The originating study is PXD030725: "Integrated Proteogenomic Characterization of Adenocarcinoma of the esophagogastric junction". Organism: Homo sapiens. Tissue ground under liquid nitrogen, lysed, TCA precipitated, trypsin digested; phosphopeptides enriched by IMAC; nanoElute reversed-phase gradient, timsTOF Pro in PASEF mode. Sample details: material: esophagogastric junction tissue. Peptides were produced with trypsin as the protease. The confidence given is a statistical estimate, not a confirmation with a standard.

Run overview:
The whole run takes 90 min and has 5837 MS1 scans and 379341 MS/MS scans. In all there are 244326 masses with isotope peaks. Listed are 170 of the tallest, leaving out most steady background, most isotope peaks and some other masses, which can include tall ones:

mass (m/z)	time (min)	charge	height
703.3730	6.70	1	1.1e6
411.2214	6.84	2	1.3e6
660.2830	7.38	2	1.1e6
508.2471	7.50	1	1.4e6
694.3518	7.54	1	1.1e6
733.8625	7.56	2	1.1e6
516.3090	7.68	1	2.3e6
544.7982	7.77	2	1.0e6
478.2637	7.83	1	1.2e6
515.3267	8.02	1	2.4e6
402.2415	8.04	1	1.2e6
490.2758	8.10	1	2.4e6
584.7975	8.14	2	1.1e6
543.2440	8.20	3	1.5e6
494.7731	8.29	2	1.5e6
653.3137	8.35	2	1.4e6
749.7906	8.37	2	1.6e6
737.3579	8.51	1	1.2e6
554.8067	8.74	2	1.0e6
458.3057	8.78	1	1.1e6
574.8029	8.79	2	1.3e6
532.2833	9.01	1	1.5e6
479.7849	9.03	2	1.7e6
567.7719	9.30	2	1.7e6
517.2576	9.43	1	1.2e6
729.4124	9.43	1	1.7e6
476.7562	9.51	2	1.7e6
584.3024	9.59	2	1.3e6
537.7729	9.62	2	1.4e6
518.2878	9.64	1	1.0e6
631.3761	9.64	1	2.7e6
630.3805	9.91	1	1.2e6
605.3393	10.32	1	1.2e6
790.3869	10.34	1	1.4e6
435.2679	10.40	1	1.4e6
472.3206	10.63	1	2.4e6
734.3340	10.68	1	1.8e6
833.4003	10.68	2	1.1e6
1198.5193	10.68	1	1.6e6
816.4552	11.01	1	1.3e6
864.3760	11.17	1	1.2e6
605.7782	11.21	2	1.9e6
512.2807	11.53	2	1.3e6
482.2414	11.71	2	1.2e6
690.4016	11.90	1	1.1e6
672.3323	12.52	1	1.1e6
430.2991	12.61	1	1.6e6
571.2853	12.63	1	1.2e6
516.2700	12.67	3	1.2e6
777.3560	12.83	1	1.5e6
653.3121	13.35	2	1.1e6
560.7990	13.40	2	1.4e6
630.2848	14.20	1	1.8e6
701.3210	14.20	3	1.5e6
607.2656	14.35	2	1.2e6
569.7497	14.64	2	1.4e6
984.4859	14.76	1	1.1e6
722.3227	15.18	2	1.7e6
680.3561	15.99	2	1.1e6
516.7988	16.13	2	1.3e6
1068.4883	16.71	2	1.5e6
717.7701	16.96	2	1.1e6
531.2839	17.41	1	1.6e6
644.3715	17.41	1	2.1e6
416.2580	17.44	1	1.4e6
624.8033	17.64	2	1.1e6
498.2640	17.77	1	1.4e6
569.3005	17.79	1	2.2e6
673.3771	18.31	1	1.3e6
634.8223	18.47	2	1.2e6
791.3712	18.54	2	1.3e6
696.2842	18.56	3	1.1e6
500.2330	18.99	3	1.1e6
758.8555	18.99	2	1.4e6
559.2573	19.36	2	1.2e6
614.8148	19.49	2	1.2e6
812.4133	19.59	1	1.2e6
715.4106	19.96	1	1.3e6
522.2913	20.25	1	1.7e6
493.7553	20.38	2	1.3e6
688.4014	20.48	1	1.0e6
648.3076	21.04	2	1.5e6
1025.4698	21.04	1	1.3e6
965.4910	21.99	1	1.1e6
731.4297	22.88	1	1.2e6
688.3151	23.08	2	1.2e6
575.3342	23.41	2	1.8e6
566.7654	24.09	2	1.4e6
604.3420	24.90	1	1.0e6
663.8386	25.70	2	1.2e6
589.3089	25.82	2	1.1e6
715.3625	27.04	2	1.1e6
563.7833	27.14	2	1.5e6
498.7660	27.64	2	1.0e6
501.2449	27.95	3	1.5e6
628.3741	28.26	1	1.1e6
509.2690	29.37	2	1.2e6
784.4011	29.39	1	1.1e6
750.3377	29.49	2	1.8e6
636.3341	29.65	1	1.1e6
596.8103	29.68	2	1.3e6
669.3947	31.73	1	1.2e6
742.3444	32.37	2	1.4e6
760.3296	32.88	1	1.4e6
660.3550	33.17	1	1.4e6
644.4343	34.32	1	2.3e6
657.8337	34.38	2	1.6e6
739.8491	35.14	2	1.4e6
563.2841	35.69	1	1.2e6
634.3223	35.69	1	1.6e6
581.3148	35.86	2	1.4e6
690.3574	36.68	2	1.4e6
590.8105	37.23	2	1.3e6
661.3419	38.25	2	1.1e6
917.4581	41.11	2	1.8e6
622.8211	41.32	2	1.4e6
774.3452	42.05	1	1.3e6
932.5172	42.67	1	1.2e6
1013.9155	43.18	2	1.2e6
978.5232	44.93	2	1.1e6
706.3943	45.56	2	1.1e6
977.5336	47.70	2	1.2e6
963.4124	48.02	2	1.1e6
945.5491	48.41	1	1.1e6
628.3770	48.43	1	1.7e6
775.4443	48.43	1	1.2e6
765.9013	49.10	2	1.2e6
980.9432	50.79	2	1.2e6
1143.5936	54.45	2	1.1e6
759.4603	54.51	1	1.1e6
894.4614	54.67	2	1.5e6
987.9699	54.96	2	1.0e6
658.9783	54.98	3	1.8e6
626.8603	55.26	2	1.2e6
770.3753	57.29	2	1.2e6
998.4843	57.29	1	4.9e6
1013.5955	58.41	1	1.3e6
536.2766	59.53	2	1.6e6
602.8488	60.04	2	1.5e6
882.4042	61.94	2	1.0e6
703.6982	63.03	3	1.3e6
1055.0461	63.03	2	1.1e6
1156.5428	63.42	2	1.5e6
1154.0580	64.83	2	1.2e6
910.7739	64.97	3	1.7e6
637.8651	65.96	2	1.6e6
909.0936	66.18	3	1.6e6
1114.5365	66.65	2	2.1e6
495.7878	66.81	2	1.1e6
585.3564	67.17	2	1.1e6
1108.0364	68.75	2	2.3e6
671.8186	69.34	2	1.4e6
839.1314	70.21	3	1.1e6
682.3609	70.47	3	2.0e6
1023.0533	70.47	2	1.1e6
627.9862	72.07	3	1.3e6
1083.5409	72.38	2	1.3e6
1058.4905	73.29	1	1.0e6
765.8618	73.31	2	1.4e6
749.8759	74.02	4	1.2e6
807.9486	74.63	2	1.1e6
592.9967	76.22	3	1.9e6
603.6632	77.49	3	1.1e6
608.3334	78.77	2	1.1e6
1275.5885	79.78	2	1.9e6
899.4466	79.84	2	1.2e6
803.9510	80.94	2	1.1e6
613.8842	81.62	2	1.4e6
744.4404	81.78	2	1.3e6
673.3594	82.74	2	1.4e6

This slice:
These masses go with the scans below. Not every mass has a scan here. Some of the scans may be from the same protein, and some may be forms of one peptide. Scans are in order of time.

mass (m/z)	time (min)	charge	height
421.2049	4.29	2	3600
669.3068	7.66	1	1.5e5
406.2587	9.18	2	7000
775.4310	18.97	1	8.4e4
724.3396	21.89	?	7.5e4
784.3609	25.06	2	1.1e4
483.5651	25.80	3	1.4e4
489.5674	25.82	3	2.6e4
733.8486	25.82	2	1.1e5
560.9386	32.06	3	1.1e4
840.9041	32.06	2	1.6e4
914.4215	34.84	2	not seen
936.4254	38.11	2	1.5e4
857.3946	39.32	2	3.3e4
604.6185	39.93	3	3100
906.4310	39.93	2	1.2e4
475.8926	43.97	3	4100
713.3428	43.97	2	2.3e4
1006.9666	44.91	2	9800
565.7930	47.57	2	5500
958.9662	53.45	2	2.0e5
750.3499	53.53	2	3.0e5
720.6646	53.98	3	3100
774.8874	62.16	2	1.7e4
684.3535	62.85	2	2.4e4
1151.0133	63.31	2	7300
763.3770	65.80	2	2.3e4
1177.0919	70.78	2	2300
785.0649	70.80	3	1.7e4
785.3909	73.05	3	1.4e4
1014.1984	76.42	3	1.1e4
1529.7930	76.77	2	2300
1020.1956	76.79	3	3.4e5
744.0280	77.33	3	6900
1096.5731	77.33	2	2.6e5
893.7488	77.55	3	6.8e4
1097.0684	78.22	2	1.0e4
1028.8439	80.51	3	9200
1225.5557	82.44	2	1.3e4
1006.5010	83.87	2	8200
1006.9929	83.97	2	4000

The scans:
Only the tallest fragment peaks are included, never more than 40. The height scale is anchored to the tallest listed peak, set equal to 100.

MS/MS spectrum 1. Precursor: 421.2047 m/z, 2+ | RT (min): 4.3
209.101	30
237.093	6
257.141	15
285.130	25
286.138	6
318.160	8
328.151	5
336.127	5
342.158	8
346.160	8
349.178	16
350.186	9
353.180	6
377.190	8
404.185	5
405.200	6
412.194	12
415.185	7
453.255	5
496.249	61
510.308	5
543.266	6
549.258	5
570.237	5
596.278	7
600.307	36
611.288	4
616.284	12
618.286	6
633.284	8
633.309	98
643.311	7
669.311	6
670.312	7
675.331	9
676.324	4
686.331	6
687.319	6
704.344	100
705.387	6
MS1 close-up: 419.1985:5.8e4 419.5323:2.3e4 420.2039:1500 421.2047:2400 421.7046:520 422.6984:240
Proposed peptide: HAHFSSR
ID confidence: 98%
Not ruled out: none found
From: Unconventional myosin-Id (MYO1D, O94832)
Labelled peaks: {"704.344": "y6+", "633.309": "y5+", "496.249": "y4+", "209.101": "b2+", "349.178": "y3+", "616.284": "y5-NH3+", "412.194": "p-H2O++", "346.160": "b3+", "687.319": "y6-NH3+", "686.331": "y6-H2O+", "328.151": "b3-H2O+"}

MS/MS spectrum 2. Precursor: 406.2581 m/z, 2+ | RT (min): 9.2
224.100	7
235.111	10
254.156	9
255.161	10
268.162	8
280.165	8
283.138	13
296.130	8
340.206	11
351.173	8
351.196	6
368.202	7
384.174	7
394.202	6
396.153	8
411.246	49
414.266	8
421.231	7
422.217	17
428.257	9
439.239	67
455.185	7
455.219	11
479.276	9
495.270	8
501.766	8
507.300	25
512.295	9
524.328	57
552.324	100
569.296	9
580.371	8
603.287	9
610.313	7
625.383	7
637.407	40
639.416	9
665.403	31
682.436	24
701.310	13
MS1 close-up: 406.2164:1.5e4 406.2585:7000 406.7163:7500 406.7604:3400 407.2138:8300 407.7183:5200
Proposed peptide: RPNAILK
ID confidence: 85%
Not ruled out: none found
From: MAP kinase-activated protein kinase 2 (MAPKAPK2, P49137)
Labelled peaks: {"552.324": "b5+", "439.239": "b4+", "524.328": "a5+", "411.246": "a4+", "637.407": "a6+", "665.403": "b6+", "422.217": "b4-NH3+", "283.138": "int PNA", "340.206": "a3+", "254.156": "b2+", "351.173": "b3-NH3+", "368.202": "b3+", "421.231": "b4-H2O+"}

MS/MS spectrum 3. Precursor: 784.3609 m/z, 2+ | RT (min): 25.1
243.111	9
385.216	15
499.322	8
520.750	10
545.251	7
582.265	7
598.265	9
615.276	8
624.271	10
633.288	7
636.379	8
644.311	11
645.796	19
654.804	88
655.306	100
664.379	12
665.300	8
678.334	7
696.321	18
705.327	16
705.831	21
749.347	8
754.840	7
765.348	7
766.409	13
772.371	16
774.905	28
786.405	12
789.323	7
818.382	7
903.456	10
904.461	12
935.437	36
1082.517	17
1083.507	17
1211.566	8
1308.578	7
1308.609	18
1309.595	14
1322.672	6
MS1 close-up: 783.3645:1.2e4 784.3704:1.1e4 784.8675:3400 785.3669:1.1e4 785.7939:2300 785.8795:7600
Proposed peptide: ASTPEFYQVC[Carbamidomethyl]HTK
ID confidence: 99%
Not ruled out: none found
From: Actin-related protein 3 (ACTR3, P61158)
Labelled peaks: {"655.306": "y10++ M+1", "654.804": "y10++", "935.437": "y7+", "705.831": "y11++ M+1", "645.796": "y10-H2O++", "696.321": "y11-H2O++", "1308.609": "y10+", "1082.517": "y8+", "772.371": "y6+", "705.327": "y11++", "385.216": "y3+", "644.311": "y5+", "615.276": "b6-H2O+", "1211.566": "y9+", "545.251": "y4+", "633.288": "b6+"}

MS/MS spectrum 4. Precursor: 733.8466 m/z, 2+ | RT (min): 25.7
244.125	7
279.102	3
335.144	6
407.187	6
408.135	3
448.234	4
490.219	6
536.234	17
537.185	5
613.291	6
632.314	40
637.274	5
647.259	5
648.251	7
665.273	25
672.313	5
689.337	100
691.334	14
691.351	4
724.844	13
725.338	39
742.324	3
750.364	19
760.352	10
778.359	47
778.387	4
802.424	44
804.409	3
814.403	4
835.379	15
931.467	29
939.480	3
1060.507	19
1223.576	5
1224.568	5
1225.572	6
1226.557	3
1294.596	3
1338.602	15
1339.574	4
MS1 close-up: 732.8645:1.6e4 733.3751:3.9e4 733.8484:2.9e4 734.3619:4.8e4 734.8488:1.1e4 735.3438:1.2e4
Proposed peptide: KDYEEIGPSIC[Carbamidomethyl]R
ID confidence: 99%
Not ruled out: none found
From: Actin-related protein 3 (ACTR3, P61158)
Labelled peaks: {"689.337": "y6+", "778.359": "b6+", "802.424": "y7+", "632.314": "y5+", "725.338": "p-NH3++", "931.467": "y8+", "665.273": "b5+", "1060.507": "y9+", "750.364": "a6+", "536.234": "b4+", "835.379": "b7+", "1338.602": "y11+", "724.844": "p-H2O++", "760.352": "b6-H2O+", "244.125": "b2+", "648.251": "b5-NH3+", "407.187": "b3+", "335.144": "y2+", "647.259": "b5-H2O+", "1223.576": "y10+", "672.313": "y6-NH3+", "448.234": "y3+"}

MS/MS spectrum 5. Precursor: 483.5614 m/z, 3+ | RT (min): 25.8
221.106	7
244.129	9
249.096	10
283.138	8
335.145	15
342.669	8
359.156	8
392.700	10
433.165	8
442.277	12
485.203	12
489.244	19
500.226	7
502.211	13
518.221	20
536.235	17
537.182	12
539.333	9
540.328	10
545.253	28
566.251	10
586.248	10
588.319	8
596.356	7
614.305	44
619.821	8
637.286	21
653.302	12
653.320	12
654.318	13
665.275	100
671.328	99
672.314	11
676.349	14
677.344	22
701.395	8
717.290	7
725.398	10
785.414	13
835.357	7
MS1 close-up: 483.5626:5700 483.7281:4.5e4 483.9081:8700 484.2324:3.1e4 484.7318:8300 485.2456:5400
Relative to scan 4, this peptide measures about 18.02 Da lighter. Shared peaks include that scan's b2+, b4+, b5+ and y2+. Shifted by that mass: scan 4's y5+ to 614.305, y6+ to 671.328.
Proposed peptide: KDYEEIGPS[Dehydrated]IC[Carbamidomethyl]R
ID confidence: 85%
Not ruled out: none found
From: Actin-related protein 3 (ACTR3, P61158)
Labelled peaks: {"665.275": "b5+", "671.328": "y6+", "614.305": "y5+", "518.221": "b4-H2O+", "536.235": "b4+", "335.145": "y2+", "653.320": "y6-H2O+", "537.182": "int DYEE", "244.129": "b2+", "500.226": "y4-NH3+"}

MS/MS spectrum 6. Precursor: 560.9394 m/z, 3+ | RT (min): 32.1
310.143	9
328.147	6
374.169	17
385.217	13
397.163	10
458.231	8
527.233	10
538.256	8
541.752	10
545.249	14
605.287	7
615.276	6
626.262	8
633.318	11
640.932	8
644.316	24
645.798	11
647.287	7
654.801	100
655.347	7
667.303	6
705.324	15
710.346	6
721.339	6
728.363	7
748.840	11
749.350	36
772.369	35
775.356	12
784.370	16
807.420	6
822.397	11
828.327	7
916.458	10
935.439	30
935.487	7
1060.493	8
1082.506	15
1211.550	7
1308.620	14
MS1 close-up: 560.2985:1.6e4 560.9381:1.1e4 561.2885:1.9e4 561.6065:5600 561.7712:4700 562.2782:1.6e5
Relative to scan 3, this peptide measures about 113.09 Da heavier. Shared peaks include scan 3's y5+, y6+, y7+, y8+, y9+, y10+, y10++ and y11++.
Proposed peptide: LASTPEFYQVC[Carbamidomethyl]HTK
ID confidence: 99%
Not ruled out: none found
From: Actin-related protein 3 (ACTR3, P61158)
Labelled peaks: {"654.801": "y10++", "772.369": "y6+", "935.439": "y7+", "644.316": "y5+", "374.169": "int PEF", "784.370": "y13++", "705.324": "y11++", "1082.506": "y8+", "545.249": "y4+", "1308.620": "y10+", "385.217": "y3+", "775.356": "y13-H2O++", "748.840": "y12++", "645.798": "y10-H2O++", "541.752": "y8++", "397.163": "int VC[Carbamidomethyl]H", "527.233": "y4-H2O+", "728.363": "b7-H2O+", "1211.550": "y9+", "328.147": "int TPE"}

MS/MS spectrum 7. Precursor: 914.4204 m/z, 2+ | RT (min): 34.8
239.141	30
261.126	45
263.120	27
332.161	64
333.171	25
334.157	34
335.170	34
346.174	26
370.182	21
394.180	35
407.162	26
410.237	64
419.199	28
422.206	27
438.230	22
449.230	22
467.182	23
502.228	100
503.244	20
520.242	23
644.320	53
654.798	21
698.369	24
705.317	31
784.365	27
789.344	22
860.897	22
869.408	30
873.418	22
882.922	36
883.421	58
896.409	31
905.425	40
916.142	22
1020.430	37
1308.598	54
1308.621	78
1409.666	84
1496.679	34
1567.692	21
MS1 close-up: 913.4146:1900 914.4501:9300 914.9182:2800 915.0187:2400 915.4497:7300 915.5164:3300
Against scan 6, this peptide measures about 147.03 Da heavier. Recurring here: scan 6's y5+, y10+, y10++, y11++ and y13++.
Proposed peptide: M[Oxidation]LASTPEFYQVC[Carbamidomethyl]HTK
ID confidence: 80%
Not ruled out: none found
From: Actin-related protein 3 (ACTR3, P61158), if the peptide is right
Labelled peaks: {"502.228": "b5-H2O+", "1409.666": "y11+", "332.161": "b3+", "1308.598": "y10+", "644.320": "y5+", "261.126": "b2+", "905.425": "p-H2O++", "1496.679": "y12+", "705.317": "y11++", "419.199": "b4+", "784.365": "y13++", "520.242": "b5+", "654.798": "y10++", "1567.692": "y13+"}

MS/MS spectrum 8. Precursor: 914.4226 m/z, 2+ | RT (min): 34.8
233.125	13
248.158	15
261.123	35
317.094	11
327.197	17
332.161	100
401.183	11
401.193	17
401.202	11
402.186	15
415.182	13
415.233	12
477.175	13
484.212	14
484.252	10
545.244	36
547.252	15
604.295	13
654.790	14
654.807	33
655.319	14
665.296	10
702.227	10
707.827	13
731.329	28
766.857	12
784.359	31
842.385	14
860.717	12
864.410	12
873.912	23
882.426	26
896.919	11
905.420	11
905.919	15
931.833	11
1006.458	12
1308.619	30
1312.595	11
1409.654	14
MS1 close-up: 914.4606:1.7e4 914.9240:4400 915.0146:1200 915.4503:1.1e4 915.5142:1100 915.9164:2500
Compared with scan 6, this peptide measures about 147.03 Da heavier. The peaks in common include that scan's y4+, y10+, y10++ and y13++.
Proposed peptide: M[Oxidation]LASTPEFYQVC[Carbamidomethyl]HTK
ID confidence: 65%
Not ruled out: none found
From: Actin-related protein 3 (ACTR3, P61158), if the peptide is right
Labelled peaks: {"332.161": "b3+", "545.244": "y4+", "261.123": "b2+", "654.807": "y10++", "784.359": "y13++", "1308.619": "y10+", "905.919": "p-NH3++", "248.158": "y2+", "1409.654": "y11+", "415.182": "int STPE", "401.183": "b4-H2O+", "905.420": "p-H2O++"}

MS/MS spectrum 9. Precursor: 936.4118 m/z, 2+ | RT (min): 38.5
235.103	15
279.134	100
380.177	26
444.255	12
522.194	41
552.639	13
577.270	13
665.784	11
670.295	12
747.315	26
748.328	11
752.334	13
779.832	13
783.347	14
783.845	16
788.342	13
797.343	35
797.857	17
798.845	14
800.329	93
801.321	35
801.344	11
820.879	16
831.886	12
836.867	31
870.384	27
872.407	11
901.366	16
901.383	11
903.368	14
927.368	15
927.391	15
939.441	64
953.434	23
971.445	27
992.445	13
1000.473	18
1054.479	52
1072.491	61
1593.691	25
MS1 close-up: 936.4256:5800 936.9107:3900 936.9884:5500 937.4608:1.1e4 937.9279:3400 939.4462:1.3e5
Proposed peptide: ETTSHNSLTTPC[Carbamidomethyl]YTPY
ID confidence: 85%
Not ruled out: none found
From: MAP kinase-activated protein kinase 2 (MAPKAPK2, P49137)
Labelled peaks: {"279.134": "y2+", "800.329": "y6+", "1072.491": "b10+", "1054.479": "b10-H2O+", "797.343": "b14++", "836.867": "b15-H2O++", "971.445": "b9+", "870.384": "b8+", "380.177": "y3+", "1593.691": "b14+", "953.434": "b9-H2O+", "927.391": "p-H2O++", "788.342": "b14-H2O++", "901.383": "y7+"}

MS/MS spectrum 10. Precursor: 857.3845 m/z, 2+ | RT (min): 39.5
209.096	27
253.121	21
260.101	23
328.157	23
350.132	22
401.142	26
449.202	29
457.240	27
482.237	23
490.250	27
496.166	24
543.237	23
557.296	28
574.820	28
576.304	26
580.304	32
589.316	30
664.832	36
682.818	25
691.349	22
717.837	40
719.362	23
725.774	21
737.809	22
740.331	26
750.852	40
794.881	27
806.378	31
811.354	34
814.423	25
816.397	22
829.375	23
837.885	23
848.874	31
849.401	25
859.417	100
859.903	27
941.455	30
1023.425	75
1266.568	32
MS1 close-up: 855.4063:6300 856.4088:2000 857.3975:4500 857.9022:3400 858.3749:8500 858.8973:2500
Proposed peptide: SFDVNKPGC[Trioxidation]EVDDLK
ID confidence: 35%
Not ruled out: none found
From: Eukaryotic translation initiation factor 2 subunit 3 (EIF2S3, P41091) (or a close relative), if the peptide is right
Labelled peaks: {"1023.425": "y9+", "848.874": "p-NH3++", "589.316": "y5+", "449.202": "b4+", "490.250": "y4+", "457.240": "int DVNK", "740.331": "y13++", "682.818": "y12++", "350.132": "b3+"}

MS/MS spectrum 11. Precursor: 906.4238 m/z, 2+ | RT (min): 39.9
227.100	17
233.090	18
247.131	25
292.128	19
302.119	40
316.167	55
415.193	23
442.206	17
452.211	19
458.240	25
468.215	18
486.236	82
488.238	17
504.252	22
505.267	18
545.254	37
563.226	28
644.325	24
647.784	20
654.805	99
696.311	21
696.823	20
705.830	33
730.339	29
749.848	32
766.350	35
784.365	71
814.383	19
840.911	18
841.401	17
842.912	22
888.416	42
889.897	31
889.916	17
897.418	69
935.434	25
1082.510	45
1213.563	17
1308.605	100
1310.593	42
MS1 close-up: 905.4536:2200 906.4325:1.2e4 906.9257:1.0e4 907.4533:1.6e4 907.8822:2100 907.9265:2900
Against scan 6, this peptide measures about 131.04 Da heavier. Shared peaks include scan 6's y4+, y5+, y7+, y8+, y10+, y10++ and y13++.
Proposed peptide: MLASTPEFYQVC[Carbamidomethyl]HTK
ID confidence: 99%
Not ruled out: none found
From: Actin-related protein 3 (ACTR3, P61158)
Labelled peaks: {"1308.605": "y10+", "654.805": "y10++", "486.236": "b5-H2O+", "784.365": "y13++", "897.418": "p-H2O++", "316.167": "b3+", "1082.510": "y8+", "545.254": "y4+", "730.339": "b7+", "935.434": "y7+", "644.325": "y5+", "504.252": "b5+", "696.311": "y11-H2O++", "696.823": "y11-NH3++", "292.128": "int YQ", "468.215": "y7++", "840.911": "y14++"}

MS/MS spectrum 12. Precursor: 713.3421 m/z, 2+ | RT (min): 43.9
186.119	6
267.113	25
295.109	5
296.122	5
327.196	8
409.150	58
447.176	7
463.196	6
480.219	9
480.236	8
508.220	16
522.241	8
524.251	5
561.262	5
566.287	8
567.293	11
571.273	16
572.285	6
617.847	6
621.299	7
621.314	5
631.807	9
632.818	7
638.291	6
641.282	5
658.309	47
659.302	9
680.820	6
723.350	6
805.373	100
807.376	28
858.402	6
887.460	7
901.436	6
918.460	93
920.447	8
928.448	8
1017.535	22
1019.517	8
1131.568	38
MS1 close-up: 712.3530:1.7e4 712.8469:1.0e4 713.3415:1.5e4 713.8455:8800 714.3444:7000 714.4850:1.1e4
Proposed peptide: YMNVLFSC[Carbamidomethyl]HVR
ID confidence: 99%
Not ruled out: none found
From: Unconventional myosin-Id (MYO1D, O94832)
Labelled peaks: {"805.373": "y6+", "918.460": "y7+", "409.150": "b3+", "658.309": "y5+", "1131.568": "y9+", "267.113": "a2+", "1017.535": "y8+", "508.220": "b4+", "571.273": "y4+", "631.807": "y10++", "566.287": "y9++", "621.299": "b5+", "901.436": "y7-NH3+", "641.282": "y5-NH3+", "295.109": "b2+"}

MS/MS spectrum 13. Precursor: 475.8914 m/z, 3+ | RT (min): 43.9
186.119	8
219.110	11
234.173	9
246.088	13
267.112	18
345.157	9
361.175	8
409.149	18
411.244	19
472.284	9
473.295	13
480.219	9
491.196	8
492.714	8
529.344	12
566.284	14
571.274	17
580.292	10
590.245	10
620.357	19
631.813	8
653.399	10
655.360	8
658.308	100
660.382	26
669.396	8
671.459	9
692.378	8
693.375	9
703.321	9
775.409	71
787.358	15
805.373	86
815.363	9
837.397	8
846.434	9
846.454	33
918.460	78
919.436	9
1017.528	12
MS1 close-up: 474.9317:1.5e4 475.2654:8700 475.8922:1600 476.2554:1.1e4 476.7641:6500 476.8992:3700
Same neutral mass as scan 12, in a different charge state and at about the same time. The peaks in common include that scan's b3+, y4+, y5+, y6+, y7+, y8+, y9++ and y10++.
Proposed peptide: YMNVLFSC[Carbamidomethyl]HVR
ID confidence: 99%
Not ruled out: none found
From: Unconventional myosin-Id (MYO1D, O94832)
Labelled peaks: {"658.308": "y5+", "805.373": "y6+", "918.460": "y7+", "411.244": "y3+", "267.112": "a2+", "409.149": "b3+", "571.274": "y4+", "787.358": "y6-H2O+", "566.284": "y9++", "246.088": "int MN", "1017.528": "y8+", "345.157": "int MNV", "491.196": "b4-NH3+", "631.813": "y10++", "837.397": "b7-H2O+"}

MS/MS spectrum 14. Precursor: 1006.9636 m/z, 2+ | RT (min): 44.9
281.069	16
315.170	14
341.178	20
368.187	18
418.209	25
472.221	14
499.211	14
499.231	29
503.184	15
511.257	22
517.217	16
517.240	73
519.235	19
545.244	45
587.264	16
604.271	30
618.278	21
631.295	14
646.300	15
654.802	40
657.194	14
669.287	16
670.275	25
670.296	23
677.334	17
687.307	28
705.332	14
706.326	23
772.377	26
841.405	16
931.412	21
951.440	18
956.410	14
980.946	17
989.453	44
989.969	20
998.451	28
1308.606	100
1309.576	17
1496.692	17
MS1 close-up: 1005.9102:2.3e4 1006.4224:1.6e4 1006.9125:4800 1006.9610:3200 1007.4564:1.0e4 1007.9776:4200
Relative to scan 11, the neutral mass is about 201.08 Da heavier. Recurring here: that scan's y4+, y10+ and y10++. Moved by the same mass: scan 11's b3+ to 517.240 (b6+ here), b5+ to 705.332 (b8+ here), b7+ to 931.412 (b10+ here).
Proposed peptide: GGSMLASTPEFYQVC[Carbamidomethyl]HTK
ID confidence: 80%
Not ruled out: none found
From: Actin-related protein 3 (ACTR3, P61158), if the peptide is right
Labelled peaks: {"1308.606": "y10+", "517.240": "b6+", "545.244": "y4+", "654.802": "y10++", "604.271": "b7+", "499.231": "b6-H2O+", "687.307": "b8-H2O+", "998.451": "p-NH3++", "772.377": "y6+", "931.412": "b10+", "368.187": "y3-NH3+", "1496.692": "y12+", "646.300": "y10-NH3++", "705.332": "b8+"}

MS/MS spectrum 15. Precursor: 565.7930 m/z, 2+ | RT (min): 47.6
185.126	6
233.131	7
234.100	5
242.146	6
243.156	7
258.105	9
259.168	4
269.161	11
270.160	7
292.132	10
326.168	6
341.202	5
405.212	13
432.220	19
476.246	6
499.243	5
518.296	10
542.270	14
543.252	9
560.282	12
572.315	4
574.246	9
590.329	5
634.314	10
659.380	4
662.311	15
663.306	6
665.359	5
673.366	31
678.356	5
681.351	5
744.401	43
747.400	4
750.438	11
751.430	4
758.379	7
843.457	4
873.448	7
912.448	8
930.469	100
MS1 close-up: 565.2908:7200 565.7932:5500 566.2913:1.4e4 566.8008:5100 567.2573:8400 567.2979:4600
Proposed peptide: SIGEAIQYLH
ID confidence: 99%
Not ruled out: none found
From: MAP kinase-activated protein kinase 2 (MAPKAPK2, P49137)
Labelled peaks: {"930.469": "y8+", "744.401": "y6+", "673.366": "y5+", "432.220": "y3+", "542.270": "y4-H2O+", "405.212": "int IQY", "560.282": "y4+", "269.161": "y2+", "518.296": "int IQYL", "543.252": "y4-NH3+", "912.448": "y8-H2O+", "873.448": "y7+", "185.126": "int AI", "681.351": "b7-H2O+"}

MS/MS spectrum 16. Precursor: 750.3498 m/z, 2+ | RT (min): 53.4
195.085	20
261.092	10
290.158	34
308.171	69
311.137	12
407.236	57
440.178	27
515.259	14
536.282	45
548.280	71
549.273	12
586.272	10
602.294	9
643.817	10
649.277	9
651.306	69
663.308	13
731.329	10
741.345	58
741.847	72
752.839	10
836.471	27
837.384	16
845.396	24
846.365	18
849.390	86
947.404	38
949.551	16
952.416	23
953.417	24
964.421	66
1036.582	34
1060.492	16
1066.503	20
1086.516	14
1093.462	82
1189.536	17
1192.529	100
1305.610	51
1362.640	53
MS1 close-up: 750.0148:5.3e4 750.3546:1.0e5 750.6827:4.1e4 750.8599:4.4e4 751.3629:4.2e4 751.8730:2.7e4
Proposed peptide: HGIVEDWDLMER
ID confidence: 99%
Not ruled out: none found
From: Actin-related protein 3 (ACTR3, P61158)
Labelled peaks: {"1192.529": "y9+", "849.390": "y6+", "1093.462": "y8+", "741.847": "p-NH3++", "548.280": "y4+", "308.171": "b3+", "651.306": "b6+", "964.421": "y7+", "741.345": "p-H2O++", "407.236": "b4+", "1362.640": "y11+", "1305.610": "y10+", "536.282": "b5+", "947.404": "y7-NH3+", "290.158": "b3-H2O+", "953.417": "b8+ M+1", "952.416": "b8+", "195.085": "b2+", "837.384": "b7+", "663.308": "y5+", "261.092": "int ME"}

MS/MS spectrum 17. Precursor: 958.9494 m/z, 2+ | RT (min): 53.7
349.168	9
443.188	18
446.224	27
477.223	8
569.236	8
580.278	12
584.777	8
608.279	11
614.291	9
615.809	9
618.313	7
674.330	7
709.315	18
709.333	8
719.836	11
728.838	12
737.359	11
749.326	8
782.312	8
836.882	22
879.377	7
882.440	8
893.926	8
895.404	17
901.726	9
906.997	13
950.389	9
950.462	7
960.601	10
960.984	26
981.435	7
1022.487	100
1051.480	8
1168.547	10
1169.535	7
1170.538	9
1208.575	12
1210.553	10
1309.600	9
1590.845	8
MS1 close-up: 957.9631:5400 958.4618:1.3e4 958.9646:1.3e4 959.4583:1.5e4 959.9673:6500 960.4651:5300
Proposed peptide: MISEFTWPNHDLPSDK
ID confidence: 99%
Not ruled out: none found
From: Unconventional myosin-Id (MYO1D, O94832)
Labelled peaks: {"1022.487": "y9+", "446.224": "y4+", "836.882": "y14++", "709.315": "b6+", "443.188": "b4-H2O+", "895.404": "b7+", "580.278": "a5+", "728.838": "y12++", "1208.575": "y10+", "608.279": "b5+", "719.836": "y12-H2O++", "1309.600": "y11+", "349.168": "y3+", "674.330": "y6+"}

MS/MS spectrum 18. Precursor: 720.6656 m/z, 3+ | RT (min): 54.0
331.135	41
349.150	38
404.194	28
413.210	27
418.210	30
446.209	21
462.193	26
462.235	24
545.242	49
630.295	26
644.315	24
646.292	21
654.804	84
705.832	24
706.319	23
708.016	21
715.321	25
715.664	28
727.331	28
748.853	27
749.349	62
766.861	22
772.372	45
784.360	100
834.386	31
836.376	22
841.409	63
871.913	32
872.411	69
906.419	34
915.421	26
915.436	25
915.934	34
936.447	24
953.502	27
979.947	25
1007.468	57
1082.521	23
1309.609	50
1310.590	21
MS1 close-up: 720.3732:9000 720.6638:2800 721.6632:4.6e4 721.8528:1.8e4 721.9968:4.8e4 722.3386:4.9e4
Relative to scan 11, this peptide measures about 348.14 Da heavier. Shared peaks include scan 11's y4+, y5+, y8+, y10++ and y13++.
Proposed peptide: FGGSMLASTPEFYQVC[Carbamidomethyl]HTK
ID confidence: 90%
Not ruled out: none found
From: Actin-related protein 3 (ACTR3, P61158)
Labelled peaks: {"784.360": "y13++", "654.804": "y10++", "545.242": "y4+", "772.372": "y6+", "331.135": "b4-H2O+", "349.150": "b4+", "906.419": "y15++", "834.386": "b9-H2O+", "748.853": "y12++", "644.315": "y5+", "1082.521": "y8+", "646.292": "b7-H2O+"}

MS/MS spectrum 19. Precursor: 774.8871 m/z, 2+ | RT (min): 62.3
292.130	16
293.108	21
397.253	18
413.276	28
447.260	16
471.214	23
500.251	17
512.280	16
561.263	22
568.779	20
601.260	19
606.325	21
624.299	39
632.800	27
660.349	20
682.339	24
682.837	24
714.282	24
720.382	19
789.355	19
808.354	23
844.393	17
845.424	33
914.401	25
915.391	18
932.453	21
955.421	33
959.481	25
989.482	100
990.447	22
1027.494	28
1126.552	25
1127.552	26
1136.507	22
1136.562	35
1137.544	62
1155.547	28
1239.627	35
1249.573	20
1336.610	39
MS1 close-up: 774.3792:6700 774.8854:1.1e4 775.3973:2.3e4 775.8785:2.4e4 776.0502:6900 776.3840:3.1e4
Proposed peptide: IVSLFAEHNDLQY
ID confidence: 99%
Not ruled out: none found
From: Eukaryotic translation initiation factor 2 subunit 3 (EIF2S3, P41091) (or a close relative)
Labelled peaks: {"1336.610": "y11+", "1239.627": "b11+", "413.276": "b4+", "1127.552": "b10+ M+1", "1126.552": "b10+", "1136.507": "y9+", "293.108": "y2-NH3+", "1249.573": "y10+", "789.355": "y6+", "292.130": "y2-H2O+"}

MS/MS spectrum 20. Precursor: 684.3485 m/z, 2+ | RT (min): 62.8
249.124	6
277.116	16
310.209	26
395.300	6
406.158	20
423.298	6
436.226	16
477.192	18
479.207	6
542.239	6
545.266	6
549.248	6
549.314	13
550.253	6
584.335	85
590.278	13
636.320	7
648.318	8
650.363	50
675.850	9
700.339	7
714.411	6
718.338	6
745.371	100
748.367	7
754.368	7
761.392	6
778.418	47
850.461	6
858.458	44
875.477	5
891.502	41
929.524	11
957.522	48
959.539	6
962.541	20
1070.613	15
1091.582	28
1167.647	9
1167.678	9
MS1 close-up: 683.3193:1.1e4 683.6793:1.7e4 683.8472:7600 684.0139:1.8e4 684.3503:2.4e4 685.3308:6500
Proposed peptide: FEEALQTIFNR
ID confidence: 99%
Not ruled out: none found
From: Unconventional myosin-Id (MYO1D, O94832)
Labelled peaks: {"650.363": "y5+", "778.418": "y6+", "891.502": "y7+", "1091.582": "y9+", "406.158": "b3+", "962.541": "y8+", "477.192": "b4+", "436.226": "y3+", "277.116": "b2+", "549.314": "y4+", "590.278": "b5+", "675.850": "p-NH3++", "700.339": "b6-H2O+", "761.392": "y6-NH3+", "249.124": "a2+", "718.338": "b6+"}

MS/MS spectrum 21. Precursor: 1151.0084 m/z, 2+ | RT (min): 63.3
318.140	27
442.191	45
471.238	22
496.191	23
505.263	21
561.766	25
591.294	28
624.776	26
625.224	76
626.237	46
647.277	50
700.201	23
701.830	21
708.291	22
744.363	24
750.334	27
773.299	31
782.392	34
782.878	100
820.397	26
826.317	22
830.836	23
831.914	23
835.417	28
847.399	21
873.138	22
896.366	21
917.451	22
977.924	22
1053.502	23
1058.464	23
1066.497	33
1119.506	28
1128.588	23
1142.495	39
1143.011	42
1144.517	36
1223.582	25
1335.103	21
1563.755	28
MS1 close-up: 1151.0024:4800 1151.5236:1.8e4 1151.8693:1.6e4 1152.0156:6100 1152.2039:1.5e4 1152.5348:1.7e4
Proposed peptide: M[Oxidation]GQYEFPNPEWSEVSEEVK
ID confidence: 60%
Not ruled out: none found
From: MAP kinase-activated protein kinase 2 (MAPKAPK2, P49137), if the peptide is right
Labelled peaks: {"625.224": "b5+", "1142.495": "p-NH3++", "591.294": "y5+", "496.191": "b4+"}

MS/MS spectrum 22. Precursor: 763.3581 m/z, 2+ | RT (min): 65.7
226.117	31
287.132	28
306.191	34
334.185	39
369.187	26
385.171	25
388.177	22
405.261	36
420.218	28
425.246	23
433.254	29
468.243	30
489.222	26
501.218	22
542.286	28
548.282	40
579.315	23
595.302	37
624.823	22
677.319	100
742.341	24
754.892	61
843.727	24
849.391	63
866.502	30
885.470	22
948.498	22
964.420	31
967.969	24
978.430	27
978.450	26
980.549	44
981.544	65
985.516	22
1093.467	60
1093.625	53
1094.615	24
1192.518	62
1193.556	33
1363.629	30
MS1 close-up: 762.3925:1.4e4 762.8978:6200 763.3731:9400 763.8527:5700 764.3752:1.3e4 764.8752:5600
Proposed peptide: [Delta:H(2)C(2)]-HGIVEDWDLMER
ID confidence: 30%
Not ruled out: none found
From: Actin-related protein 3 (ACTR3, P61158), if the peptide is right
Labelled peaks: {"677.319": "b6+", "849.391": "y6+", "1192.518": "y9+", "1093.467": "y8+", "548.282": "y4+", "334.185": "b3+", "405.261": "a4+", "306.191": "a3+", "964.420": "y7+", "433.254": "b4+", "287.132": "y2-NH3+", "978.430": "b8+"}

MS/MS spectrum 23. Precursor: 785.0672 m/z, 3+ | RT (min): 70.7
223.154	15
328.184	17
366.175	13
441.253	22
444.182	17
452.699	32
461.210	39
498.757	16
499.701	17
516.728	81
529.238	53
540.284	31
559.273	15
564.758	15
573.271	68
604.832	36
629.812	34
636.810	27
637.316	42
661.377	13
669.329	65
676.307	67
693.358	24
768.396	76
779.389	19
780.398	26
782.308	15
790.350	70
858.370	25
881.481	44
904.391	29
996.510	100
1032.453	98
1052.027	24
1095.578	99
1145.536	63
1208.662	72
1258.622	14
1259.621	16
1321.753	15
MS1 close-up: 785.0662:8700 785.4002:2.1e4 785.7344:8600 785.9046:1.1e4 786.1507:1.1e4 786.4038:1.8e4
Proposed peptide: HIDYFNNQIIVDLVEQQHK
ID confidence: 99%
Not ruled out: none found
From: Unconventional myosin-Id (MYO1D, O94832)
Labelled peaks: {"996.510": "y8+", "1095.578": "y9+", "1032.453": "b8+", "516.728": "b8++", "768.396": "y6+", "1208.662": "y10+", "790.350": "b6+", "573.271": "b9++", "676.307": "b5+", "669.329": "y5+", "1145.536": "b9+", "529.238": "b4+", "881.481": "y7+", "604.832": "y10++", "629.812": "b10++", "452.699": "b7++", "540.284": "y4+", "904.391": "b7+", "1052.027": "y17++", "779.389": "p-NH3+++", "444.182": "b7-NH3++", "328.184": "int IVD", "498.757": "y8++", "1259.621": "b10+ M+1", "564.758": "b9-NH3++", "1321.753": "y11+", "223.154": "a2+", "1258.622": "b10+", "661.377": "y11++", "366.175": "b3+"}

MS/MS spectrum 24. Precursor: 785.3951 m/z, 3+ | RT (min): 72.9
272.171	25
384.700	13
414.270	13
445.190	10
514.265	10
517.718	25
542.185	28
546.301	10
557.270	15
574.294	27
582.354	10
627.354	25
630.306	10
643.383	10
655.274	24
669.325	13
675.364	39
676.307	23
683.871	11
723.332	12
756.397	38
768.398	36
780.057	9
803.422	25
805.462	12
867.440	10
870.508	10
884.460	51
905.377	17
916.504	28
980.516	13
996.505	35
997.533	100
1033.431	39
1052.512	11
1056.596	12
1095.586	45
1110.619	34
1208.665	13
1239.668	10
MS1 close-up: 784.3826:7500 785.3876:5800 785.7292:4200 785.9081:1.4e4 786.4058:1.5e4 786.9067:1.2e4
Against scan 23, this peptide measures about 0.98 Da heavier. Shared peaks include that scan's b5+, y5+, y6+, y8+, y9+ and y10+. Moved by the same mass, divided by the ion's charge: that scan's b7+ to 905.377, b8+ to 1033.431, b10++ to 630.306, y17++ to 1052.512.
Proposed peptide: HIDYFNN[Deamidated]QIIVDLVEQQHK
ID confidence: 75%
Not ruled out: HIDYFN[Deamidated]NQIIVDLVEQQHK (confidence 25%)
From: Unconventional myosin-Id (MYO1D, O94832)
Labelled peaks for the leading candidate: {"1095.586": "y9+", "1033.431": "b8+", "768.398": "y6+", "996.505": "y8+", "676.307": "b5+", "905.377": "b7+", "1208.665": "y10+", "669.325": "y5+", "384.700": "y6++", "1052.512": "y17++", "630.306": "b10++"}

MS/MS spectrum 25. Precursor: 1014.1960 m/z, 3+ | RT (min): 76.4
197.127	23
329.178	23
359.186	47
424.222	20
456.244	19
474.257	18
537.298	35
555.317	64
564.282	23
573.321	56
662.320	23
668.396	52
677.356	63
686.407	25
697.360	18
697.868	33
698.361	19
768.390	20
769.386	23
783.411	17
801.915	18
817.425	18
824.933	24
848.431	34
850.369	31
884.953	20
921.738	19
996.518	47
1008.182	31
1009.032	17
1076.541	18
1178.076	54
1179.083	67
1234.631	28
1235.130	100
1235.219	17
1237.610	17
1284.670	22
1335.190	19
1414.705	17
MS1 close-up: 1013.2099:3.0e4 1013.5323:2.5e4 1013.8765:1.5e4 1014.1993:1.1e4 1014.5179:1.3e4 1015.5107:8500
Proposed peptide: TLTGTVID[Dehydrated]SGDGVTHVIPVAEGYVIGSC[Carbamidomethyl]IK
ID confidence: 10%
Not ruled out: TLTGTVIDSGDGVT[Dehydrated]HVIPVAEGYVIGSC[Carbamidomethyl]IK (confidence 10%); TLTGTVIDSGD[Dehydrated]GVTHVIPVAEGYVIGSC[Carbamidomethyl]IK (confidence 10%); TLTGTVIDS[Dehydrated]GDGVTHVIPVAEGYVIGSC[Carbamidomethyl]IK (confidence 5%)
From: Actin-related protein 3 (ACTR3, P61158), if the peptide is right
Labelled peaks for the leading candidate: {"555.317": "b6-H2O+", "677.356": "y6+", "573.321": "b6+", "1178.076": "y23++", "668.396": "b7-H2O+", "996.518": "y9+", "1008.182": "p-H2O+++", "1234.631": "y24++", "686.407": "b7+", "824.933": "b17++", "564.282": "y5+", "197.127": "b2-H2O+", "768.390": "b16++", "456.244": "b5-H2O+", "474.257": "b5+", "783.411": "b8+"}

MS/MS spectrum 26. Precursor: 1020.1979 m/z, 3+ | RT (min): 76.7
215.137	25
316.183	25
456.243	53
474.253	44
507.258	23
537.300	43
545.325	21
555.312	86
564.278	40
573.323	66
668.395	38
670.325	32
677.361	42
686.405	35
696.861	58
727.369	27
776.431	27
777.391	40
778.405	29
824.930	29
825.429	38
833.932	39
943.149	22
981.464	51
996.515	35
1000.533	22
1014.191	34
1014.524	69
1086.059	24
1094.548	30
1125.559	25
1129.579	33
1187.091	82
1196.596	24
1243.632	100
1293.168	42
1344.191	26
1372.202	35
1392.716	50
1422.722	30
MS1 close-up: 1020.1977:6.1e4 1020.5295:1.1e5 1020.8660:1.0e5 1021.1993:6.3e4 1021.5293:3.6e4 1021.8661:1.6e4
Proposed peptide: TLTGTVIDSGDGVTHVIPVAEGYVIGSC[Carbamidomethyl]IK
ID confidence: 99%
Not ruled out: none found
From: Actin-related protein 3 (ACTR3, P61158)
Labelled peaks: {"1243.632": "y24++", "555.312": "b6-H2O+", "1187.091": "y23++", "1014.524": "p-NH3+++", "573.323": "b6+", "696.861": "y13++", "456.243": "b5-H2O+", "1392.716": "y13+", "474.253": "b5+", "677.361": "y6+", "1293.168": "y25++", "564.278": "y5+", "777.391": "b16++", "833.932": "b17++", "668.395": "b7-H2O+", "825.429": "b17-H2O++ M+1", "686.405": "b7+", "996.515": "y9+", "1372.202": "y27++", "1014.191": "p-H2O+++", "1129.579": "y22++", "1422.722": "y28++", "824.930": "b17-H2O++", "776.431": "y7+", "215.137": "b2+", "1125.559": "y10+", "316.183": "b3+", "1196.596": "y11+", "1086.059": "y21++", "507.258": "y4+", "545.325": "a6+"}

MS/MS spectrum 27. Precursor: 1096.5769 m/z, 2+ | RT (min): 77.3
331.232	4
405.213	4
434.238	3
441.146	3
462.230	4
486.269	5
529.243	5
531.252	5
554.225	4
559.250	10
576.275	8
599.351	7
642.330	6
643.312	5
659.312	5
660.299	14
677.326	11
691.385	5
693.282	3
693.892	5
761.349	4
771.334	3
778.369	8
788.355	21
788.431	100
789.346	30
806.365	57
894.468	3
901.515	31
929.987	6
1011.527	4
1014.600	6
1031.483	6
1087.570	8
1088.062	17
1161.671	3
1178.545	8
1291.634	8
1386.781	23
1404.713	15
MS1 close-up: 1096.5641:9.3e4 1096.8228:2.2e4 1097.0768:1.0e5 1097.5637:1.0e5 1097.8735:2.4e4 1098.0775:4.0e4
Proposed peptide: LGYAGNTEPQFIIPSC[Carbamidomethyl]IAIK
ID confidence: 99%
Not ruled out: none found
From: Actin-related protein 3 (ACTR3, P61158)
Labelled peaks: {"788.431": "y7+", "806.365": "b8+", "901.515": "y8+", "789.346": "b8-NH3+", "1386.781": "y12+", "788.355": "b8-H2O+", "1088.062": "p-NH3++", "1404.713": "b13+", "660.299": "b7-NH3+", "677.326": "b7+", "559.250": "b6-NH3+", "1178.545": "b11+", "1087.570": "p-H2O++", "576.275": "b6+", "1291.634": "b12+", "778.369": "a8+", "599.351": "int PQFII", "1014.600": "y9+", "1031.483": "b10+", "642.330": "int PSC[Carbamidomethyl]IAI", "929.987": "y17++", "693.892": "y12++", "486.269": "int PQFI", "529.243": "int PSC[Carbamidomethyl]IA", "659.312": "b7-H2O+", "691.385": "y6+", "1011.527": "y18++", "462.230": "b5+", "331.232": "y3+", "405.213": "b4+", "894.468": "y16++", "1161.671": "y10+", "434.238": "a5+"}

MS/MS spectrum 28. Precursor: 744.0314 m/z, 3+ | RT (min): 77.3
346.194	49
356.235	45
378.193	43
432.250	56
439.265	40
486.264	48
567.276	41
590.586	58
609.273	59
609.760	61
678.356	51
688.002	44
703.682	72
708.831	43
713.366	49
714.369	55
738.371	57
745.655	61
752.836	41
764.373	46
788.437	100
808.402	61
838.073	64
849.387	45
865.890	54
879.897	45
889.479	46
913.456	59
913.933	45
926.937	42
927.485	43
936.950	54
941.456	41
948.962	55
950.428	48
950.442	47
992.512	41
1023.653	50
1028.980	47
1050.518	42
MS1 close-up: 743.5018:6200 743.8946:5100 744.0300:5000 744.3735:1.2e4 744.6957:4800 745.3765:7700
Proposed peptide: LGYAGNTEPQFIIPSC[Carbamidomethyl]IAIK plus a calcium ion in place of two protons (+37.947 Da), site not determined
ID confidence: 40%
Not ruled out: none found
From: Actin-related protein 3 (ACTR3, P61158), if the peptide is right
Labelled peaks: {"788.437": "y7+", "913.456": "y16++", "738.371": "p-NH3+++", "948.962": "y17++", "346.194": "y6++"}

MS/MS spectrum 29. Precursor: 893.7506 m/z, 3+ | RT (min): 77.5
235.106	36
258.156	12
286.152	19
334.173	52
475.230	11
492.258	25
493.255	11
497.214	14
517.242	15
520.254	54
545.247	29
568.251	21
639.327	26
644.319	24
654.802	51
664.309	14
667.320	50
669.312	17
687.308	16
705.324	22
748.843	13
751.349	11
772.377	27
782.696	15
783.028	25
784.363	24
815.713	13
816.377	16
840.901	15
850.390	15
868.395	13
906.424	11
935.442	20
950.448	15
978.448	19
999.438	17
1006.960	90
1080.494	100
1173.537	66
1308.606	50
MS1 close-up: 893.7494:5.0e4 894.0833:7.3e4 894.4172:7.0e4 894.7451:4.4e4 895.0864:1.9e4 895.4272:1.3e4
Against scan 18, the neutral mass is about 519.25 Da heavier. Shared peaks include that scan's y4+, y5+, y6+, y10++, y12++, y13++ and y15++. Shifted by that mass: scan 18's b4+ to 868.395 (b8+ here).
Proposed peptide: YAVWFGGSMLASTPEFYQVC[Carbamidomethyl]HTK
ID confidence: 99%
Not ruled out: none found
From: Actin-related protein 3 (ACTR3, P61158)
Labelled peaks: {"1080.494": "y19++", "1006.960": "y18++", "1173.537": "y20++", "520.254": "b4+", "334.173": "b3+", "654.802": "y10++", "667.320": "b5+", "1308.606": "y10+", "235.106": "b2+", "545.247": "y4+", "772.377": "y6+", "639.327": "a5+", "492.258": "a4+", "783.028": "y20+++ M+1", "644.319": "y5+", "784.363": "y13++", "705.324": "y11++", "935.442": "y7+", "286.152": "int VW", "978.448": "y17++", "999.438": "b9+", "782.696": "y20+++", "840.901": "y14++", "850.390": "b8-H2O+", "815.713": "y21+++", "748.843": "y12++", "868.395": "b8+", "906.424": "y15++"}

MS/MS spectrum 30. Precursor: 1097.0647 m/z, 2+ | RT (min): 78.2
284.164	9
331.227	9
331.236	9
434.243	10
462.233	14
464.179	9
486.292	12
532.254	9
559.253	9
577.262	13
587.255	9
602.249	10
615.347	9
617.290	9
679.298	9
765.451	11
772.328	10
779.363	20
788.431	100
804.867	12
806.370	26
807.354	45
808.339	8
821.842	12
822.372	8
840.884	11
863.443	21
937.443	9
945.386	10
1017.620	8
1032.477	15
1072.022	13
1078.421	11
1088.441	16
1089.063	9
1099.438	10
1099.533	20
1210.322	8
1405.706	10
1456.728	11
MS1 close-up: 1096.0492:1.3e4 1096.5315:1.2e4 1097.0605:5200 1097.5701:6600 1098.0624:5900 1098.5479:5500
Compared with scan 27, the neutral mass is about 0.98 Da heavier. Recurring here: scan 27's b5+, y3+ and y7+. Moved by the same mass: that scan's b6+ to 577.262, b8+ to 807.354, b10+ to 1032.477, b13+ to 1405.706.
Proposed peptide: LGYAGN[Deamidated]TEPQFIIPSC[Carbamidomethyl]IAIK
ID confidence: 60%
Not ruled out: none found
From: Actin-related protein 3 (ACTR3, P61158), if the peptide is right
Labelled peaks: {"788.431": "y7+", "807.354": "b8+", "779.363": "a8+", "1032.477": "b10+", "462.233": "b5+", "577.262": "b6+", "434.243": "a5+", "1405.706": "b13+", "331.236": "y3+", "559.253": "b6-H2O+"}

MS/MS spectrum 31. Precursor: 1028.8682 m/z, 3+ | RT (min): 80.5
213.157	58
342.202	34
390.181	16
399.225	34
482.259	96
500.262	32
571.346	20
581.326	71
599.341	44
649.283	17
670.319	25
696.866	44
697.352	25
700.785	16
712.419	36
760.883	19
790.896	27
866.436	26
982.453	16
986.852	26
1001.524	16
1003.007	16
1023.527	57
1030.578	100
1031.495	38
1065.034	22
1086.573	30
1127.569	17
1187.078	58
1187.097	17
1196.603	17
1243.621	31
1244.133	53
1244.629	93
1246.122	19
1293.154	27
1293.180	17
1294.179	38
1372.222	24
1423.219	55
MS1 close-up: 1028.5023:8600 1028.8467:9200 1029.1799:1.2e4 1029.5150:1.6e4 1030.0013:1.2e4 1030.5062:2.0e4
Proposed peptide: [Delta:H(2)C(2)]-TLTGTVIDSGDGVTHVIPVAEGYVIGSC[Carbamidomethyl]IK
ID confidence: 40%
Not ruled out: none found
From: Actin-related protein 3 (ACTR3, P61158), if the peptide is right
Labelled peaks: {"482.259": "b5-H2O+", "1244.629": "y24++ M+2", "581.326": "b6-H2O+", "213.157": "a2+", "1244.133": "y24++ M+1", "599.341": "b6+", "696.866": "y13++", "712.419": "b7+", "342.202": "b3+", "399.225": "b4+", "500.262": "b5+", "1243.621": "y24++", "1372.222": "y27++", "571.346": "a6+", "1187.097": "y23++", "1293.180": "y25++", "1196.603": "y11+"}

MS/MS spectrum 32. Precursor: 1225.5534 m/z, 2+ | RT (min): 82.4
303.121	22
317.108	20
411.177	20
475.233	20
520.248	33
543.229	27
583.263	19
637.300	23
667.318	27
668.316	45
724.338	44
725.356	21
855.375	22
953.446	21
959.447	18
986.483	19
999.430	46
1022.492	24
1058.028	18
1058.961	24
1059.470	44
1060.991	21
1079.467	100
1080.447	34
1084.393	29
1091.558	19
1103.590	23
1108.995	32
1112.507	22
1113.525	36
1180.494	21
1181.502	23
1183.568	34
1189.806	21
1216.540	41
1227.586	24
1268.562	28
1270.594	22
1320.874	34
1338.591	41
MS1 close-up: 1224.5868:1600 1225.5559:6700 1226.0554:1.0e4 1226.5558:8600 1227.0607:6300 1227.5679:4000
Against scan 29, this peptide measures about 229.14 Da lighter. Recurring here: scan 29's b4+, b5+ and b9+. Moved by the same mass, divided by the ion's charge: that scan's y6+ to 543.229 (y4+ here), y10+ to 1079.467 (y8+ here), y20++ to 1058.961 (y18++ here).
Proposed peptide: YAVWFGGSMLASTPEFYQVC[Carbamidomethyl]H
ID confidence: 99%
Not ruled out: none found
From: Actin-related protein 3 (ACTR3, P61158)
Labelled peaks: {"1079.467": "y8+", "999.430": "b9+", "724.338": "b6+", "1059.470": "y18++ M+1", "1338.591": "y11+", "1216.540": "p-H2O++", "1183.568": "b11+", "520.248": "b4+", "543.229": "y4+", "667.318": "b5+", "1058.961": "y18++", "1181.502": "y9+ M+1", "1270.594": "b12+", "855.375": "y15-NH3++", "1112.507": "b10+", "1180.494": "y9+"}

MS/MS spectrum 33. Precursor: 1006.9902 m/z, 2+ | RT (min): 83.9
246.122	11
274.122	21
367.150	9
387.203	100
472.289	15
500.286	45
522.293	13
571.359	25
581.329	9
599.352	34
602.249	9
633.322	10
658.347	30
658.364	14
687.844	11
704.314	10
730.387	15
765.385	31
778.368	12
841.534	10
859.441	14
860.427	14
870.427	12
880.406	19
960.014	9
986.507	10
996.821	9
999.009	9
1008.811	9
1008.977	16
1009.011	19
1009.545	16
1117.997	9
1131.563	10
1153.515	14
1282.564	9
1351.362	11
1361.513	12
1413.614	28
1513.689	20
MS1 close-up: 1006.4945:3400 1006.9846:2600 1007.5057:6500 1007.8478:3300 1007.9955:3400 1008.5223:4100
Proposed peptide: C[Carbamidomethyl]LLIVMEC[Carbamidomethyl]LDGGELFSR isolated at M+1
ID confidence: 99%
Not ruled out: none found
From: MAP kinase-activated protein kinase 2 (MAPKAPK2, P49137)
Labelled peaks: {"387.203": "b3+", "500.286": "b4+", "599.352": "b5+", "765.385": "y7+", "1413.614": "y12+", "571.359": "a5+", "274.122": "b2+", "880.406": "y8+", "472.289": "a4+", "730.387": "b6+", "1153.515": "y10+", "859.441": "b7+", "522.293": "y4+", "246.122": "a2+", "633.322": "y5-H2O+", "1282.564": "y11+"}

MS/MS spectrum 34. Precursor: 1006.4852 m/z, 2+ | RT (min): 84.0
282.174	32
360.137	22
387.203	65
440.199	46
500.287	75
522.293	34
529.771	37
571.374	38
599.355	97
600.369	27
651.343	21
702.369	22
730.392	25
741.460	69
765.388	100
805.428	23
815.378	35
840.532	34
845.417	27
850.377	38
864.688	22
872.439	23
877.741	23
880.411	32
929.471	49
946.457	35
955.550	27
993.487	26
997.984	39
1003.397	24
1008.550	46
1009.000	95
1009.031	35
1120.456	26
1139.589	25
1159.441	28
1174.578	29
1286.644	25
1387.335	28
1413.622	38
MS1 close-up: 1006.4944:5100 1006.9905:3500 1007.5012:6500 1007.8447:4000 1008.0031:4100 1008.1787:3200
Proposed peptide: C[Carbamidomethyl]LLIVMEC[Carbamidomethyl]LDGGELFSR
ID confidence: 99%
Not ruled out: none found
From: MAP kinase-activated protein kinase 2 (MAPKAPK2, P49137)
Labelled peaks: {"765.388": "y7+", "599.355": "b5+", "500.287": "b4+", "387.203": "b3+", "880.411": "y8+", "993.487": "y9+", "730.392": "b6+", "651.343": "y5+"}

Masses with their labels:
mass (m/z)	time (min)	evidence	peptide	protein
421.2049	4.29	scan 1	HAHFSSR	MYO1D
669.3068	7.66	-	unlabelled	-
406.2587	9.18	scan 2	RPNAILK	MAPKAPK2
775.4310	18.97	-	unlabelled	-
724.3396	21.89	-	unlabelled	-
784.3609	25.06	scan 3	ASTPEFYQVC[Carbamidomethyl]HTK	ACTR3
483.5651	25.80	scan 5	KDYEEIGPS[Dehydrated]IC[Carbamidomethyl]R	ACTR3
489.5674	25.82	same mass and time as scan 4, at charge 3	KDYEEIGPSIC[Carbamidomethyl]R	ACTR3
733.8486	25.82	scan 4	KDYEEIGPSIC[Carbamidomethyl]R	ACTR3
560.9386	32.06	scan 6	LASTPEFYQVC[Carbamidomethyl]HTK	ACTR3
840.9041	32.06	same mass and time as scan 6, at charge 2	LASTPEFYQVC[Carbamidomethyl]HTK	ACTR3
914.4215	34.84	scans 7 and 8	M[Oxidation]LASTPEFYQVC[Carbamidomethyl]HTK (uncertain)	ACTR3, if the peptide is right
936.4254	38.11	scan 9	ETTSHNSLTTPC[Carbamidomethyl]YTPY	MAPKAPK2
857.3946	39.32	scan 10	SFDVNKPGC[Trioxidation]EVDDLK (only a guess)	EIF2S3 (or a close relative), if the peptide is right
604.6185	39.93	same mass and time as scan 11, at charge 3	MLASTPEFYQVC[Carbamidomethyl]HTK	ACTR3
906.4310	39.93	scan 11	MLASTPEFYQVC[Carbamidomethyl]HTK	ACTR3
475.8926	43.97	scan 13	YMNVLFSC[Carbamidomethyl]HVR	MYO1D
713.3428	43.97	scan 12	YMNVLFSC[Carbamidomethyl]HVR	MYO1D
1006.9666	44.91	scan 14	GGSMLASTPEFYQVC[Carbamidomethyl]HTK (uncertain)	ACTR3, if the peptide is right
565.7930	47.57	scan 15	SIGEAIQYLH	MAPKAPK2
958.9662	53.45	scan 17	MISEFTWPNHDLPSDK	MYO1D
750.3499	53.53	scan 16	HGIVEDWDLMER	ACTR3
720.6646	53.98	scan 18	FGGSMLASTPEFYQVC[Carbamidomethyl]HTK	ACTR3
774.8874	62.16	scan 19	IVSLFAEHNDLQY	EIF2S3 (or a close relative)
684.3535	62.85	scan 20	FEEALQTIFNR	MYO1D
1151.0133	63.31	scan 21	M[Oxidation]GQYEFPNPEWSEVSEEVK (uncertain)	MAPKAPK2, if the peptide is right
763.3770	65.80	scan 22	[Delta:H(2)C(2)]-HGIVEDWDLMER (only a guess)	ACTR3, if the peptide is right
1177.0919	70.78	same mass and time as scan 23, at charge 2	HIDYFNNQIIVDLVEQQHK	MYO1D
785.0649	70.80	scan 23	HIDYFNNQIIVDLVEQQHK	MYO1D
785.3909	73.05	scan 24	HIDYFNN[Deamidated]QIIVDLVEQQHK (site uncertain)	MYO1D
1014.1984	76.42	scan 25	TLTGTVID[Dehydrated]SGDGVTHVIPVAEGYVIGSC[Carbamidomethyl]IK (only a guess)	ACTR3, if the peptide is right
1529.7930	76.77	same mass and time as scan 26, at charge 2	TLTGTVIDSGDGVTHVIPVAEGYVIGSC[Carbamidomethyl]IK	ACTR3
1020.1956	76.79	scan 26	TLTGTVIDSGDGVTHVIPVAEGYVIGSC[Carbamidomethyl]IK	ACTR3
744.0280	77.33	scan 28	LGYAGNTEPQFIIPSC[Carbamidomethyl]IAIK with a calcium ion in place of two protons (+37.947 Da); the site is not settled (only a guess)	ACTR3, if the peptide is right
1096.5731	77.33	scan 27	LGYAGNTEPQFIIPSC[Carbamidomethyl]IAIK	ACTR3
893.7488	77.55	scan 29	YAVWFGGSMLASTPEFYQVC[Carbamidomethyl]HTK	ACTR3
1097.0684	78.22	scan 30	LGYAGN[Deamidated]TEPQFIIPSC[Carbamidomethyl]IAIK (uncertain)	ACTR3, if the peptide is right
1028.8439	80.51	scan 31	[Delta:H(2)C(2)]-TLTGTVIDSGDGVTHVIPVAEGYVIGSC[Carbamidomethyl]IK (only a guess)	ACTR3, if the peptide is right
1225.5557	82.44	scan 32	YAVWFGGSMLASTPEFYQVC[Carbamidomethyl]H	ACTR3
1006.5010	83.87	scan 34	C[Carbamidomethyl]LLIVMEC[Carbamidomethyl]LDGGELFSR	MAPKAPK2
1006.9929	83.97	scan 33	C[Carbamidomethyl]LLIVMEC[Carbamidomethyl]LDGGELFSR isolated at M+1	MAPKAPK2

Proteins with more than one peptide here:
- Scans 1, 12, 13, 17, 20, 23 and 24: 5 peptides of Unconventional myosin-Id (MYO1D, O94832). These scans cover residues 432-450, 482-488, 641-656, 772-782 and 854-864 of its 1006 residues.
- Scans 2, 9, 15, 33 and 34: 4 peptides of MAP kinase-activated protein kinase 2 (MAPKAPK2, P49137). These scans cover residues 133-149, 169-178, 198-204 and 213-228 of its 400 residues. Scan 21 may belong here too.
- Scans 3, 4, 5, 6, 11, 16, 18, 26, 27, 29 and 32: 10 peptides of Actin-related protein 3 (ACTR3, P61158). These scans cover residues 19-38, 80-91, 162-191 and 375-409 of its 418 residues. Scans 7, 8, 14, 22, 25, 28, 30 and 31 may belong here too.